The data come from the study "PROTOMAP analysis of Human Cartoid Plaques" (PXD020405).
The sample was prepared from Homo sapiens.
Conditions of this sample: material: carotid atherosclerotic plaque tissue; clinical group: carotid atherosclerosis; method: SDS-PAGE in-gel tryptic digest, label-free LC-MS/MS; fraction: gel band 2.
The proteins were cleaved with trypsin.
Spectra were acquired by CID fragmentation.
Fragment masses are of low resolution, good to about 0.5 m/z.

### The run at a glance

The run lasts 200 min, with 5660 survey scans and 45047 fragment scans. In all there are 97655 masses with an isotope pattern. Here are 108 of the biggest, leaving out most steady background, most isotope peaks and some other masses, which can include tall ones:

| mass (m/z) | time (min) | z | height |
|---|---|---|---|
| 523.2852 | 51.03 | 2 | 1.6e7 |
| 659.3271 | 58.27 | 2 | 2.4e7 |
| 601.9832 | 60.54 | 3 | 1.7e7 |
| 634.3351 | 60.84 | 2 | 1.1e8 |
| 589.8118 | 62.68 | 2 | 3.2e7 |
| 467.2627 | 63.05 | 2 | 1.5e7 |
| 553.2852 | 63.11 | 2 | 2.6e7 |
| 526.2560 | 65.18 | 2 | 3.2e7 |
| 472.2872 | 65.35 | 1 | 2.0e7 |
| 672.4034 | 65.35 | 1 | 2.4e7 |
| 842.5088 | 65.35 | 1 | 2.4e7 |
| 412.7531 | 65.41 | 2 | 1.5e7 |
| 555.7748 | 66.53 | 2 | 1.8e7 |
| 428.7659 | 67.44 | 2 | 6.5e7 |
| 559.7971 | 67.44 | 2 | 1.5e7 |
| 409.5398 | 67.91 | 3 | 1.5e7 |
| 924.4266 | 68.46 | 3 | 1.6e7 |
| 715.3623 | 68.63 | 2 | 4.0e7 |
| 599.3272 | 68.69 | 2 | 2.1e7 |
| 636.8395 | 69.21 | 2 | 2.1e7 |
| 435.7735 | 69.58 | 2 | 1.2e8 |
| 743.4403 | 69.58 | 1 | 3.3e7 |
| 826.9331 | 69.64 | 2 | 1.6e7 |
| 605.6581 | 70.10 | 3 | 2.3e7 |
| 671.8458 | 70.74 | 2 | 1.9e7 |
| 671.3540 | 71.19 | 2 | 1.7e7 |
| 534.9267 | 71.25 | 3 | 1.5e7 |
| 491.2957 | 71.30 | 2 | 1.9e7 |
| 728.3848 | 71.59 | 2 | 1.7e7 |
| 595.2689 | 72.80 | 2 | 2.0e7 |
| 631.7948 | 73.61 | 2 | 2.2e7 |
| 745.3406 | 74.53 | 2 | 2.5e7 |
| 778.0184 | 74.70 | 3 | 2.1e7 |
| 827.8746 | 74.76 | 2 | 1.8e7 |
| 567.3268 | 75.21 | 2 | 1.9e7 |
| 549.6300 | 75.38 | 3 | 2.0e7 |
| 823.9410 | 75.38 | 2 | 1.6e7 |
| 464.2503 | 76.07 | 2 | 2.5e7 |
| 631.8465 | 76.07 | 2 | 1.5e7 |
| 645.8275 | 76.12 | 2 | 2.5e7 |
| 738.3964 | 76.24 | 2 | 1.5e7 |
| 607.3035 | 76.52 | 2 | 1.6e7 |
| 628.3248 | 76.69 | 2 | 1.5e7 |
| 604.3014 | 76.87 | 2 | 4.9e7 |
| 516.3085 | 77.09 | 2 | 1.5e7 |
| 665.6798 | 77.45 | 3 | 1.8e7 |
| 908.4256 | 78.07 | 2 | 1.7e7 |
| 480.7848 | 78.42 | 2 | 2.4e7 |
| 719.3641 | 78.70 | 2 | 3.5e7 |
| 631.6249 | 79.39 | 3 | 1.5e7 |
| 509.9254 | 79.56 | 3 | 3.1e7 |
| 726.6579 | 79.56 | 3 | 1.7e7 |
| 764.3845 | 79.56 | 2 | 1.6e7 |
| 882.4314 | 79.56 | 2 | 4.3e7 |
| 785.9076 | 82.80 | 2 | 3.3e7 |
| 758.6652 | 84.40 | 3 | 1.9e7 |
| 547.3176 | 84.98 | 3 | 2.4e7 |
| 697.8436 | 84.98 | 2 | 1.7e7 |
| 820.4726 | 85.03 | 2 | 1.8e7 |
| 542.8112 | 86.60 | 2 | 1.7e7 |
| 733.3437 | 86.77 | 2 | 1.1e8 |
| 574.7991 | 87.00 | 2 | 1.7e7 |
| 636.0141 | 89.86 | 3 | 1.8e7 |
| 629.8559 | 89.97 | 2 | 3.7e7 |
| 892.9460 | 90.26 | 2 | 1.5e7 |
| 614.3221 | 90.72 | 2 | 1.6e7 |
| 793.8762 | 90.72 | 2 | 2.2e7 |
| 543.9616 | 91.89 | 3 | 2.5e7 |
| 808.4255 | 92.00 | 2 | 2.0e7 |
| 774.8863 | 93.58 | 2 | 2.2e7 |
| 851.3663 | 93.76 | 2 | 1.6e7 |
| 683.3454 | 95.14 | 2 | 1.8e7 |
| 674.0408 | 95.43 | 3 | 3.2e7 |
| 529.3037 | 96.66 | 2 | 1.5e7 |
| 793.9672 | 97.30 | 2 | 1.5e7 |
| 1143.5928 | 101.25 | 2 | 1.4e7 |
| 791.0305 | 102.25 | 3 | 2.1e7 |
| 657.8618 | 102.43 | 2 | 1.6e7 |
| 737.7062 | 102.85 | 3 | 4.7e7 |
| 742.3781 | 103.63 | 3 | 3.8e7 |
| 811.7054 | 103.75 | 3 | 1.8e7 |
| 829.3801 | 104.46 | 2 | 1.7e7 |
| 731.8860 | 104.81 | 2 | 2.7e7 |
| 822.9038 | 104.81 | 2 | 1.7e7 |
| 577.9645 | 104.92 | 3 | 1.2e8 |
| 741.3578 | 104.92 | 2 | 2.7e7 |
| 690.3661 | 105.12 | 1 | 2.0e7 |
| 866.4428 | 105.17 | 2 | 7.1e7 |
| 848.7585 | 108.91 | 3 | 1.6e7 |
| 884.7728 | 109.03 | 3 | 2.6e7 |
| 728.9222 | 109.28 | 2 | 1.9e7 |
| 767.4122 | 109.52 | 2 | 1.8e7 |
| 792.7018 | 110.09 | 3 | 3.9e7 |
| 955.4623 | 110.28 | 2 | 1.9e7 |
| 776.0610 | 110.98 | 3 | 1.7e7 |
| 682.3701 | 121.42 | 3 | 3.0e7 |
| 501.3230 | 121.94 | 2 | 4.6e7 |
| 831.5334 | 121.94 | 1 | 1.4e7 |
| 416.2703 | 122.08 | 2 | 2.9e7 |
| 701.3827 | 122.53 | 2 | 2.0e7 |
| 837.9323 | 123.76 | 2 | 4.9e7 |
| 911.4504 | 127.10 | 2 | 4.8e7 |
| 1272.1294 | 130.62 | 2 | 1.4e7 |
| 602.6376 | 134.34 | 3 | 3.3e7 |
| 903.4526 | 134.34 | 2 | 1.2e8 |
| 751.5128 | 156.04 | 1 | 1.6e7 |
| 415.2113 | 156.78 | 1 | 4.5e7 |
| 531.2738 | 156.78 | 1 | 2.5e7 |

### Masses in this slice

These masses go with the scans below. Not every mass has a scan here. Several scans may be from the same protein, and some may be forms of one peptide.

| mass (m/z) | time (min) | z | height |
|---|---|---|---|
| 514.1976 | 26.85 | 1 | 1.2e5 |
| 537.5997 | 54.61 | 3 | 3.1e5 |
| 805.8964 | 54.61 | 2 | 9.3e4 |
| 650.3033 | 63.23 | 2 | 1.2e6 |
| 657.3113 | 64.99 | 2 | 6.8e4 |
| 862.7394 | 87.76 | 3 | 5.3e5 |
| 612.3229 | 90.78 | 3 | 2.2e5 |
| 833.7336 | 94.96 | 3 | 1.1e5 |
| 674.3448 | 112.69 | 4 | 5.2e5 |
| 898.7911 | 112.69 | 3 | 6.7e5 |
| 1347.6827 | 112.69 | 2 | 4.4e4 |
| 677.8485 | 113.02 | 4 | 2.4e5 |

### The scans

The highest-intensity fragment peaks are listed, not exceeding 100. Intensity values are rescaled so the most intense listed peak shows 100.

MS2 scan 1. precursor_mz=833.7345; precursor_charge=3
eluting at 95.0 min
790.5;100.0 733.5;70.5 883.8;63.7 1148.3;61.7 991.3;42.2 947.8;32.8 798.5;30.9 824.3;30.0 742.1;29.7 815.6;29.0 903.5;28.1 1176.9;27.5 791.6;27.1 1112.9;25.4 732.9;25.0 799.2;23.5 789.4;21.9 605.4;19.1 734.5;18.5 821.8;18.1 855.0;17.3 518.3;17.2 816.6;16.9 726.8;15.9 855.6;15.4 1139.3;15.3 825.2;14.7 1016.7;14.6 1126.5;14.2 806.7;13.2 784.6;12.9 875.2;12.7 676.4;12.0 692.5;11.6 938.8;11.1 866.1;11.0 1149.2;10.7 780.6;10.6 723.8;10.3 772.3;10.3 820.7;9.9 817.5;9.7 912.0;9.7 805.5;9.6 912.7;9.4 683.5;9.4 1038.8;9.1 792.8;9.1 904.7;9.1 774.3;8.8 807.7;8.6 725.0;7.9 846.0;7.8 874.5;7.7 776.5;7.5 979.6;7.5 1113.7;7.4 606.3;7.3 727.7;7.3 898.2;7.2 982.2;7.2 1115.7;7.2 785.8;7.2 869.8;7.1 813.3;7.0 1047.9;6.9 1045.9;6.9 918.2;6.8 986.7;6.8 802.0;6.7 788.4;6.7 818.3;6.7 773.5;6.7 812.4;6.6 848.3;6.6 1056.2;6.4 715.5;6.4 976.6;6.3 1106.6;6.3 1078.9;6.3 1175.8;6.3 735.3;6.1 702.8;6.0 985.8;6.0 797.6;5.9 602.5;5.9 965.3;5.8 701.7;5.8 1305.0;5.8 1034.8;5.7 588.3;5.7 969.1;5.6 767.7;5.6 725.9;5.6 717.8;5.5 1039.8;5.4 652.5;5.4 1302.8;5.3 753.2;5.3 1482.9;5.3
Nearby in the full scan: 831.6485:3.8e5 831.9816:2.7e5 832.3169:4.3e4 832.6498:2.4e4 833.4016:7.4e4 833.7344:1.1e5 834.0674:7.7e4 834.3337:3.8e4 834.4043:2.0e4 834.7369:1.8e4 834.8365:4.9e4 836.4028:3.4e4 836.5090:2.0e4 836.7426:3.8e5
Rank 1: RSSLSYEDADC[Carbamidomethyl]VVIIGGASNEAGK picked at isotope +1 - near certain, 99%
Fragment matches:
y_5: 518.3
y_6-NH3: 588.3
y_6: 605.4
y_6 13C: 606.3
y_7: 676.4
b_12-H2O^2: 683.5
b_12^2: 692.5
b_13-H2O^2: 732.9
y_8: 733.5
y_8 13C: 734.5
b_13^2: 742.1
y_9: 790.5
y_9 13C: 791.6
b_14^2: 798.5
b_7-H2O: 805.5
b_15^2: 855.0
b_16^2: 883.8
y_10: 903.5
y_10 13C: 904.7
b_17^2: 912.0
b_18^2: 947.8
b_19^2: 991.3
y_11: 1016.7
b_10-H2O: 1106.6
b_21^2: 1112.9
y_12: 1115.7
b_22-H2O^2: 1139.3
b_22^2: 1148.3
b_23^2: 1176.9

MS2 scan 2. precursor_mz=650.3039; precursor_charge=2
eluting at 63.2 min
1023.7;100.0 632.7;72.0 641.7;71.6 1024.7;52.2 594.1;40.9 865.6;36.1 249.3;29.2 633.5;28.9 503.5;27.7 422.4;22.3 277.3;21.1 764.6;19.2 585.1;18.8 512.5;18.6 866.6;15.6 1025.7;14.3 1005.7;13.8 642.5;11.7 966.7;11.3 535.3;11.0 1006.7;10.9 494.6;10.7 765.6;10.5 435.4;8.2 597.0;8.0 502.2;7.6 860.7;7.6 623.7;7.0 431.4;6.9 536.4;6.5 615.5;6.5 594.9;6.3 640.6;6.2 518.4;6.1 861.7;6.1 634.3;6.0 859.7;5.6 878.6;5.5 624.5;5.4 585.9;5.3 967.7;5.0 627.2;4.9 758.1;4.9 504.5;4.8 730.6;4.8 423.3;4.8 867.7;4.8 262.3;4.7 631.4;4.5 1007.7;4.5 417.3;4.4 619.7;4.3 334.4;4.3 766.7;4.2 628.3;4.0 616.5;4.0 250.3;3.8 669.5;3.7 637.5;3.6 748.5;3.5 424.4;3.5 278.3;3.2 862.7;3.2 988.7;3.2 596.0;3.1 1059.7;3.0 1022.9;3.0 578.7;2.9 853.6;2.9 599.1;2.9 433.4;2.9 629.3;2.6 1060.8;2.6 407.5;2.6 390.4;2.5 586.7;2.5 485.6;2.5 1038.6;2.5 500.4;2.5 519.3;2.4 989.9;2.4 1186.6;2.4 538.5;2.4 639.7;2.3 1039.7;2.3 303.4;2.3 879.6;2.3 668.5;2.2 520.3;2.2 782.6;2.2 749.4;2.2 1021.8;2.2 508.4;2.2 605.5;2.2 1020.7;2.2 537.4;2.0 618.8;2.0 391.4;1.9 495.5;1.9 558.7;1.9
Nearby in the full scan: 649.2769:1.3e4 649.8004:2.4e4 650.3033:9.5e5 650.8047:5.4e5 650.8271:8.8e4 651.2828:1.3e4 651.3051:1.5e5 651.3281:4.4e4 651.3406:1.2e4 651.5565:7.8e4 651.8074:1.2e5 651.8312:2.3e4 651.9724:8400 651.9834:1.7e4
Rank 1: IYGTTDNLC[Carbamidomethyl]SR - near certain, 99%
Fragment matches:
a_2: 249.3
y_2: 262.3
b_2: 277.3
b_3: 334.4
a_4: 407.5
y_3: 422.4
y_3 13C: 423.3
b_4: 435.4
y_9-H2O^2: 503.5
y_9^2: 512.5
y_4: 535.3
y_10-H2O^2: 585.1
y_10^2: 594.1
precursor-H2O^2: 641.7
b_7-NH3: 748.5
b_7-NH3 13C: 749.4
y_6: 764.6
b_7: 765.6
b_7 13C: 766.7
b_8-H2O: 860.7
y_7: 865.6
y_7 13C: 866.6
b_8: 878.6
b_8 13C: 879.6
y_8: 966.7
y_8 13C: 967.7
y_9-H2O: 1005.7
b_9-H2O: 1020.7
y_9: 1023.7
y_9 13C: 1024.7
b_9: 1038.6

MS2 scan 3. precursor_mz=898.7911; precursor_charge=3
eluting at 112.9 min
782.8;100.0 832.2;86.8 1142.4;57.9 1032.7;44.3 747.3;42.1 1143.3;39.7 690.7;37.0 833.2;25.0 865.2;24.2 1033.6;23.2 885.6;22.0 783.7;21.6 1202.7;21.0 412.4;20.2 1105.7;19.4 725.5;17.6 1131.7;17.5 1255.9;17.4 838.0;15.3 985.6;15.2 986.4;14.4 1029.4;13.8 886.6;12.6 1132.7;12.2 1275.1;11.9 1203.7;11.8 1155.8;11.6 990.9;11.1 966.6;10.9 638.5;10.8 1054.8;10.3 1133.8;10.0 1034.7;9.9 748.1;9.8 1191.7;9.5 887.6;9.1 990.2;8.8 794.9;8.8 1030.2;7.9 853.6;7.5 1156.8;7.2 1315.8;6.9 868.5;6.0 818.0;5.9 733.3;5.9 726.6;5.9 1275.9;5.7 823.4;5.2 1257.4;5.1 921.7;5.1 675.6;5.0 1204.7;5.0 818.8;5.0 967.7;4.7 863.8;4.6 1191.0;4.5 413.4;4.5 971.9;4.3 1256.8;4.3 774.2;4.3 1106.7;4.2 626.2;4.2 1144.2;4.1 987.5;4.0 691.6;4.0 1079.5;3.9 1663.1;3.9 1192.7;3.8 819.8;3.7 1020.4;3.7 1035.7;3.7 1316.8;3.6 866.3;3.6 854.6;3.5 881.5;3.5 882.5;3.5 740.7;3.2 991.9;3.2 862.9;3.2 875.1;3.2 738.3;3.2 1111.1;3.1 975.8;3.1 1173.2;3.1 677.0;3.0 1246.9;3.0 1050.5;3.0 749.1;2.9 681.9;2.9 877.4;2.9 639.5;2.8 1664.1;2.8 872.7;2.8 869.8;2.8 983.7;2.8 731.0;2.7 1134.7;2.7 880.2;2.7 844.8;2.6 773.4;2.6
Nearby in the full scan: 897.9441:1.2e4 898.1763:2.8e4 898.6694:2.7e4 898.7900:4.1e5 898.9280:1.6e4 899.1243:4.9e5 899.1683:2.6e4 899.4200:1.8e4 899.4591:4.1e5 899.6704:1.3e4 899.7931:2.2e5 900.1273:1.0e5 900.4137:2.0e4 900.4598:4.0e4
Rank 1: ALEATTEHIRQELAVFC[Carbamidomethyl]SPEPPAK - near certain, 99%
Fragment matches:
y_4: 412.4
y_4 13C: 413.4
y_6: 638.5
y_6 13C: 639.5
b_12^2: 690.7
y_7: 725.5
y_7 13C: 726.6
b_13^2: 747.3
b_14^2: 782.8
b_15^2: 832.2
b_8: 853.6
b_8 13C: 854.6
y_15^2: 865.2
y_8-NH3: 868.5
y_8: 885.6
y_8 13C: 886.6
y_16^2: 921.7
b_9: 966.6
b_9 13C: 967.7
b_17^2: 985.6
y_17^2: 990.2
b_18^2: 1029.4
y_9: 1032.7
y_9 13C: 1033.6
y_18^2: 1054.8
y_10: 1131.7
y_10 13C: 1132.7
b_20^2: 1142.4
y_20^2: 1155.8
y_11: 1202.7
y_11 13C: 1203.7
y_22^2: 1255.9
b_23^2: 1275.1
y_12: 1315.8
y_12 13C: 1316.8
b_15: 1663.1
b_15 13C: 1664.1

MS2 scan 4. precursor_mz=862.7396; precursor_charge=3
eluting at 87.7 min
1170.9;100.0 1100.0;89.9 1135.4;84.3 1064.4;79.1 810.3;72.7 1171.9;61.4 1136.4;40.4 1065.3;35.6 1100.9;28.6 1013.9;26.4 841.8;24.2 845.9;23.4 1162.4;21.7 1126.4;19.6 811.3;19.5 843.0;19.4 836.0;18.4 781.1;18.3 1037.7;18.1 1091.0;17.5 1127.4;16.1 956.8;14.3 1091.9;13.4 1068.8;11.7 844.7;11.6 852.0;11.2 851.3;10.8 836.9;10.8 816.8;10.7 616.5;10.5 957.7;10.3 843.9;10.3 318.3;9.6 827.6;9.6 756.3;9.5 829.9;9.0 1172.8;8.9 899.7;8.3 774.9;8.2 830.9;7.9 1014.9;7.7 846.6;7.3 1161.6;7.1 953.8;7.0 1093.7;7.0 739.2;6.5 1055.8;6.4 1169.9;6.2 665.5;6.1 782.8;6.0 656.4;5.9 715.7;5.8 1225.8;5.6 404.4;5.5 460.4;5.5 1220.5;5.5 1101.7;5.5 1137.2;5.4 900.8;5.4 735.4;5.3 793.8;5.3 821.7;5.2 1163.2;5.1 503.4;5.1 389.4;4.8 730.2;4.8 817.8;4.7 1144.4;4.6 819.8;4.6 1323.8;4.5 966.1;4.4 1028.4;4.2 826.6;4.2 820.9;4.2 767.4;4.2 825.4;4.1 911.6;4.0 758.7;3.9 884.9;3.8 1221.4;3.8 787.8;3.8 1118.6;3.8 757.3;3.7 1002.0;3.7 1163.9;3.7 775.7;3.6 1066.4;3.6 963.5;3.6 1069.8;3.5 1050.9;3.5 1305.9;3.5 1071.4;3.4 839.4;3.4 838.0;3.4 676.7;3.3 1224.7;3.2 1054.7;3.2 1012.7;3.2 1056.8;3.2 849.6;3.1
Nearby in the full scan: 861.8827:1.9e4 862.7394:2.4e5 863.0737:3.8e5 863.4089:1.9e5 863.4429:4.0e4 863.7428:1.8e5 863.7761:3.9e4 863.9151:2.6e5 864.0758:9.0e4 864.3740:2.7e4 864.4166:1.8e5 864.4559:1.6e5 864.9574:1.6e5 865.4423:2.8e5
Rank 1: M[Oxidation]VAAATNNLC[Propionamide]EAANAAVQGHASQEK - likely, 65%
Fragment matches:
b_3: 318.3
y_7: 756.3
y_7 13C: 757.3
b_17^2: 852.0
y_17^2: 899.7
y_18^2: 956.8
y_19^2: 1013.9
y_20^2: 1064.4
y_21^2: 1100.0
y_22^2: 1135.4
y_23^2: 1170.9

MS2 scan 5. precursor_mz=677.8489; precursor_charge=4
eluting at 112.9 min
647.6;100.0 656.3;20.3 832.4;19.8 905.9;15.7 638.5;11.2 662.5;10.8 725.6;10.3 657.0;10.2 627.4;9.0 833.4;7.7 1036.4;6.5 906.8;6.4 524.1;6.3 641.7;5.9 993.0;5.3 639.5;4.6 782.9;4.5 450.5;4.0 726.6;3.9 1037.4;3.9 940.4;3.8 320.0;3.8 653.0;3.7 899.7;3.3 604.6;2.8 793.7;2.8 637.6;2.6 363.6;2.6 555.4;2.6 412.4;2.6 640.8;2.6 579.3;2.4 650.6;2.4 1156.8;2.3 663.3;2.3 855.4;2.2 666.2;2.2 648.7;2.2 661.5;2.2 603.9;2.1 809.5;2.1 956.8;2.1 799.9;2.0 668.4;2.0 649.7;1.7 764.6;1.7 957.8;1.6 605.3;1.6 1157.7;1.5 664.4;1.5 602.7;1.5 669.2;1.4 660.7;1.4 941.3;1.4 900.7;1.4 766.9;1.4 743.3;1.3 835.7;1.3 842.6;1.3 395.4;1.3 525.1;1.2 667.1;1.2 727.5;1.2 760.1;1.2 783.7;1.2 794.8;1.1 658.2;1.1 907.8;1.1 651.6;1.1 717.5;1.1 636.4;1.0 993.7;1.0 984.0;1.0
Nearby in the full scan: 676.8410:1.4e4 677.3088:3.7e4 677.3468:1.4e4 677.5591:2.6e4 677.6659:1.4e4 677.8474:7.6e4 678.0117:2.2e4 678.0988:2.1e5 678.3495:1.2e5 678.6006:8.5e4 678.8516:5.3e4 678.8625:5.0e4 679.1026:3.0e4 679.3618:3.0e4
Rank 1: ALEATTEHIRQELAVFC[Propionamide]SPEPPAK - toss-up, 40%
Fragment matches:
y_4: 412.4
y_8^2: 450.5
y_6: 638.5
y_6 13C: 639.5
b_17-H2O^3 or y_12-H2O^2: 656.3
b_17^3: 662.5
y_7: 725.6
y_7 13C: 726.6
b_15^2: 832.4
y_8: 899.7
y_8 13C: 900.7
b_16^2: 905.9
b_18^2: 1036.4

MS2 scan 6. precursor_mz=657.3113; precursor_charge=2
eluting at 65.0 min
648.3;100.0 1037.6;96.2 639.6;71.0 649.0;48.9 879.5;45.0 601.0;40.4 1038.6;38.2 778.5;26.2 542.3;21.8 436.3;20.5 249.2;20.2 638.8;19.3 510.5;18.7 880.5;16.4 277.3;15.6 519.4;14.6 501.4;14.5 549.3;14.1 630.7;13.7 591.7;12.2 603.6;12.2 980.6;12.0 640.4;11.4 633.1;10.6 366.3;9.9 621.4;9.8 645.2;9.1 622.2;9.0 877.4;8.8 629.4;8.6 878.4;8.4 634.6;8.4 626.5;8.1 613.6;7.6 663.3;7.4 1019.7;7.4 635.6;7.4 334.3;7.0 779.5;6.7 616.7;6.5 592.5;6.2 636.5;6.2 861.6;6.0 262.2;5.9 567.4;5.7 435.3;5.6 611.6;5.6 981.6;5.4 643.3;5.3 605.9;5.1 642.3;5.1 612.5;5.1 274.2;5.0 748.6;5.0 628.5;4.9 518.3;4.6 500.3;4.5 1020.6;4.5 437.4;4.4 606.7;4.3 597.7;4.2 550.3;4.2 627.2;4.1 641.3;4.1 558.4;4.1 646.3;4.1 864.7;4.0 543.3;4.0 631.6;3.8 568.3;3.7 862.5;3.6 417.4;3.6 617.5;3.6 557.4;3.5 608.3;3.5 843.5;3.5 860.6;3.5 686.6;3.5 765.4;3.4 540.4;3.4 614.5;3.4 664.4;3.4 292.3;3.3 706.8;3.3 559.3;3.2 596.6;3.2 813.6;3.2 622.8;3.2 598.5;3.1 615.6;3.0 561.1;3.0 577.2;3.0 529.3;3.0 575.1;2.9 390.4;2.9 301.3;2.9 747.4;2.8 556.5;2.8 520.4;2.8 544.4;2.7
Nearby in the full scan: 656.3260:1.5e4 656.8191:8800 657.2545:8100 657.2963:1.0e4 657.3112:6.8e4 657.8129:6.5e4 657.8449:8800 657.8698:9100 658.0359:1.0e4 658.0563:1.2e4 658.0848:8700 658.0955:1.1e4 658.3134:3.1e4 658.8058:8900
Against scan 2, the neutral mass is about 14.01 Da heavier. Shared peaks include scan 2's b_2, b_3, b_4, b_7 and y_2. Moved by the same mass: that scan's y_3 to 436.3, y_4 to 549.3, y_6 to 778.5, y_7 to 879.5, y_8 to 980.6.
Rank 1: IYGTTDNLC[Propionamide]SR - likely, 75%
Fragment matches:
a_2: 249.2
y_2: 262.2
b_2: 277.3
b_3: 334.3
b_4: 435.3
y_3: 436.3
y_3 13C: 437.4
y_9-H2O^2: 510.5
y_9^2 or b_5-NH3: 519.4
y_4: 549.3
y_4 13C: 550.3
y_10^2: 601.0
precursor-H2O^2: 648.3
y_5: 663.3
y_5 13C: 664.4
b_7-H2O: 747.4
b_7: 765.4
y_6: 778.5
y_6 13C: 779.5
b_8-H2O: 860.6
y_7: 879.5
y_7 13C: 880.5
y_8: 980.6
y_8 13C: 981.6
y_9: 1037.6
y_9 13C: 1038.6

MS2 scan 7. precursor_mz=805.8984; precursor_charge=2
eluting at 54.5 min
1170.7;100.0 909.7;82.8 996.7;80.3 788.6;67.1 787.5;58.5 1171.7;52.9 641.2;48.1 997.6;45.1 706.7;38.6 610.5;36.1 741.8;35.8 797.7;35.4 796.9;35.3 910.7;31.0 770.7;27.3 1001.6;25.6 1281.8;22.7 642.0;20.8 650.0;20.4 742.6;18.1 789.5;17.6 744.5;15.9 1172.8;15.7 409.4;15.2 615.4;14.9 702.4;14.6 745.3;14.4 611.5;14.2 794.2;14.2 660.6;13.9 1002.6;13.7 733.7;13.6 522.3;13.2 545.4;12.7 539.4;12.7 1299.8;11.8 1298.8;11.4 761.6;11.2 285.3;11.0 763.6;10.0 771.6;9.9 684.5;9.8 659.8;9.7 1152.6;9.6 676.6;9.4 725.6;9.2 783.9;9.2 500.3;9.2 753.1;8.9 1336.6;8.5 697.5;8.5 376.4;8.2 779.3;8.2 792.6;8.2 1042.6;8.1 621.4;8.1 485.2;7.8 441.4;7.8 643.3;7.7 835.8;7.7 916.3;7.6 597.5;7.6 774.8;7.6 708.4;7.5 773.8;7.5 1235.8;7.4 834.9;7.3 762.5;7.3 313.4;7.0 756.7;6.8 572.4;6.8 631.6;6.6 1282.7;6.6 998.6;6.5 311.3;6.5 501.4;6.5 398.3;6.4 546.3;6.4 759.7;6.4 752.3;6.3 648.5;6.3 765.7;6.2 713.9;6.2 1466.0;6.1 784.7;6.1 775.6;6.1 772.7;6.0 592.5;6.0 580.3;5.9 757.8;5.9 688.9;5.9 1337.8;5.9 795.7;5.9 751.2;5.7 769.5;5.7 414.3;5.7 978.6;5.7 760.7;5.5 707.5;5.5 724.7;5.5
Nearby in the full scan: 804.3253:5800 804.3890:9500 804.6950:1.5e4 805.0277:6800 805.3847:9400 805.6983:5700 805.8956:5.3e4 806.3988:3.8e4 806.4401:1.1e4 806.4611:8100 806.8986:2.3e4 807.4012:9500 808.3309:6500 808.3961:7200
Rank 1: AGALQC[Propionamide]SPSDAYTKK - very likely, 90%
Fragment matches:
a_4: 285.3
b_4: 313.4
y_3: 376.4
b_5: 441.4
y_4: 539.4
y_5-H2O: 592.5
b_6-H2O: 597.5
y_5: 610.5
y_5 13C: 611.5
b_6: 615.4
y_11^2: 650.0
b_7-H2O: 684.5
b_7: 702.4
y_12^2: 706.7
y_6-NH3: 708.4
y_6: 725.6
y_13^2: 741.8
y_14^2: 770.7
precursor-H2O^2: 796.9
y_8: 909.7
y_8 13C: 910.7
y_9-H2O: 978.6
y_9: 996.7
y_9 13C: 997.6
b_10: 1001.6
b_10 13C: 1002.6
y_10: 1170.7
y_10 13C: 1171.7
y_11-NH3: 1281.8
y_11-NH3 13C: 1282.7
y_11: 1298.8
b_13: 1336.6

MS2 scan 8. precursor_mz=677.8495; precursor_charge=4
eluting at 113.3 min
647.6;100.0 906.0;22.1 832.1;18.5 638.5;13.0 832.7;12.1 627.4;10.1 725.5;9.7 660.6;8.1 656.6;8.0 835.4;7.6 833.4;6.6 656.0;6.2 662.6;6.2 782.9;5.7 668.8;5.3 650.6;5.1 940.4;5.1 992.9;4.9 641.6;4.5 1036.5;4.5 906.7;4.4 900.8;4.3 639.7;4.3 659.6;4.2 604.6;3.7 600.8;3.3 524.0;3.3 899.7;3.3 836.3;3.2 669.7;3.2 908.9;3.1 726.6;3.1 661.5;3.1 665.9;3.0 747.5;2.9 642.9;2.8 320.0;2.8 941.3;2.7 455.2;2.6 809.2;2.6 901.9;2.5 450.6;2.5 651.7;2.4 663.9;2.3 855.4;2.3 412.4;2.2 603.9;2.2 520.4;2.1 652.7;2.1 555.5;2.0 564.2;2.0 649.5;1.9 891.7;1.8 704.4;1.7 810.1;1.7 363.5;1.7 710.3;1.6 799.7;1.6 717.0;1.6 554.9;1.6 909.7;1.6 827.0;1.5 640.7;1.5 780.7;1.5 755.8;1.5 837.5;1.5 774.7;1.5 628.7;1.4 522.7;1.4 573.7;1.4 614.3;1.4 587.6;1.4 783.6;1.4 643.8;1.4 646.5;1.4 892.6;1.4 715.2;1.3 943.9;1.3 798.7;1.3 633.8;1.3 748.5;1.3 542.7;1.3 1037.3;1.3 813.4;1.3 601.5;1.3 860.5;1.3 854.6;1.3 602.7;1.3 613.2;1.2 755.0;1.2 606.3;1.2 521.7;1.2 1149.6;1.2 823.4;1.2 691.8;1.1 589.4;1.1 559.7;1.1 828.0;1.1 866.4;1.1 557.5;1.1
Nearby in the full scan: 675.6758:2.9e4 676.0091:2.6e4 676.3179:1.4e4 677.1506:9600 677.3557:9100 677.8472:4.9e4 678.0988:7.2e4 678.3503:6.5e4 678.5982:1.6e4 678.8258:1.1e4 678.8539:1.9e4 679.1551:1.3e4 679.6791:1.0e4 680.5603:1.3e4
Rank 1: no reliable match

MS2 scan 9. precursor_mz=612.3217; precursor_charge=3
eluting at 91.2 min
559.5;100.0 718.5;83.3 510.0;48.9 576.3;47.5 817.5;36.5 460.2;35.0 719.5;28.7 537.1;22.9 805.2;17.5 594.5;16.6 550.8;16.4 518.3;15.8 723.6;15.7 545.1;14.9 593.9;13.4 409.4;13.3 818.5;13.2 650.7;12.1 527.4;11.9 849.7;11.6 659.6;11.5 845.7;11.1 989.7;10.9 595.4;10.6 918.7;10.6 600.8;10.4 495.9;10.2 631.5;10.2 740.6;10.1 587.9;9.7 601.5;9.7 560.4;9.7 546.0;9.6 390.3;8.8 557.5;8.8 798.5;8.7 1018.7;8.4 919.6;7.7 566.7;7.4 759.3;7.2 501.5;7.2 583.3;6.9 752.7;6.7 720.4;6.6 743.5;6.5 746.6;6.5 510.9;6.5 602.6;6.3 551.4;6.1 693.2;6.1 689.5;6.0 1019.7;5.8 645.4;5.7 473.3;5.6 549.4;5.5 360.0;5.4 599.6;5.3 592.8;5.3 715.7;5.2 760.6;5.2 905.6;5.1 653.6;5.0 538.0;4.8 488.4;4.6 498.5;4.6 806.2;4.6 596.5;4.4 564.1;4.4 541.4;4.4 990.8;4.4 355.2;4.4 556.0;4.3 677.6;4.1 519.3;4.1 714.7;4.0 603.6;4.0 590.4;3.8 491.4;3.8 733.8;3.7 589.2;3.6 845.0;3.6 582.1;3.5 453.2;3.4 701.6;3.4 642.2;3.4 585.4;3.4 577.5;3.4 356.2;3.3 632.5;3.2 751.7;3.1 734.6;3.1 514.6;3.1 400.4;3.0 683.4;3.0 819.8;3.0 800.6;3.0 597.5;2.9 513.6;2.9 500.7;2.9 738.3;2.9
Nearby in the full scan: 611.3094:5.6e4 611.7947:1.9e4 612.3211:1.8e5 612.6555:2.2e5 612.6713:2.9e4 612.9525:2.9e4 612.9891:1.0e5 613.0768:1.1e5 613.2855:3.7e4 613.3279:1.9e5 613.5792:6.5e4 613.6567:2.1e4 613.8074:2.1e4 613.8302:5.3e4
Rank 1: KAC[Carbamidomethyl]IGFGGNLVSIQNEK - near certain, 99%
Fragment matches:
y_3: 390.3
y_7^2: 409.4
b_4: 473.3
b_10^2: 510.0
y_4: 518.3
y_4 13C: 519.3
b_11^2: 559.5
b_12-H2O^2: 593.9
y_5: 631.5
y_5 13C: 632.5
b_13^2: 659.6
y_6: 718.5
y_6 13C: 719.5
b_14^2: 723.6
y_7: 817.5
b_10: 1018.7
b_10 13C: 1019.7

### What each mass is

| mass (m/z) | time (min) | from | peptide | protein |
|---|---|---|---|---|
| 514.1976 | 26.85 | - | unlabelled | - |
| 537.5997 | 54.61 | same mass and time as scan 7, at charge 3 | AGALQC[Propionamide]SPSDAYTKK | TLN1 |
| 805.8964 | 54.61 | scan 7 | AGALQC[Propionamide]SPSDAYTKK | TLN1 |
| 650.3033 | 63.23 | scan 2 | IYGTTDNLC[Carbamidomethyl]SR | MRC1 |
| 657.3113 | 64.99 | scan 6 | IYGTTDNLC[Propionamide]SR (uncertain) | MRC1, if the peptide is right |
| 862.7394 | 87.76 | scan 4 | M[Oxidation]VAAATNNLC[Propionamide]EAANAAVQGHASQEK (uncertain) | TLN1, if the peptide is right |
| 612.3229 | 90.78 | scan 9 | KAC[Carbamidomethyl]IGFGGNLVSIQNEK | MRC1 |
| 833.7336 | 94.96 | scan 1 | RSSLSYEDADC[Carbamidomethyl]VVIIGGASNEAGK picked at isotope +1 | MRC1 |
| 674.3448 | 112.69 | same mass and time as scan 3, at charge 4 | ALEATTEHIRQELAVFC[Carbamidomethyl]SPEPPAK | TLN1 |
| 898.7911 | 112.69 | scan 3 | ALEATTEHIRQELAVFC[Carbamidomethyl]SPEPPAK | TLN1 |
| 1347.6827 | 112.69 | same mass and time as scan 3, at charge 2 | ALEATTEHIRQELAVFC[Carbamidomethyl]SPEPPAK | TLN1 |
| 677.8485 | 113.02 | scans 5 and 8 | ALEATTEHIRQELAVFC[Propionamide]SPEPPAK (only a guess) | TLN1, if the peptide is right |

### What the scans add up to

- Scans 1, 2 and 9: 3 peptides of Macrophage mannose receptor 1 (MRC1, P22897). These scans cover residues 141-151, 975-991 and 1042-1065 of its 1456 residues. Scan 6 may belong here too.
- Scans 3 and 7: 2 peptides of Talin-1 (TLN1, Q9Y490). These scans cover residues 1934-1948 and 2145-2168 of its 2541 residues. Scans 4 and 5 may belong here too.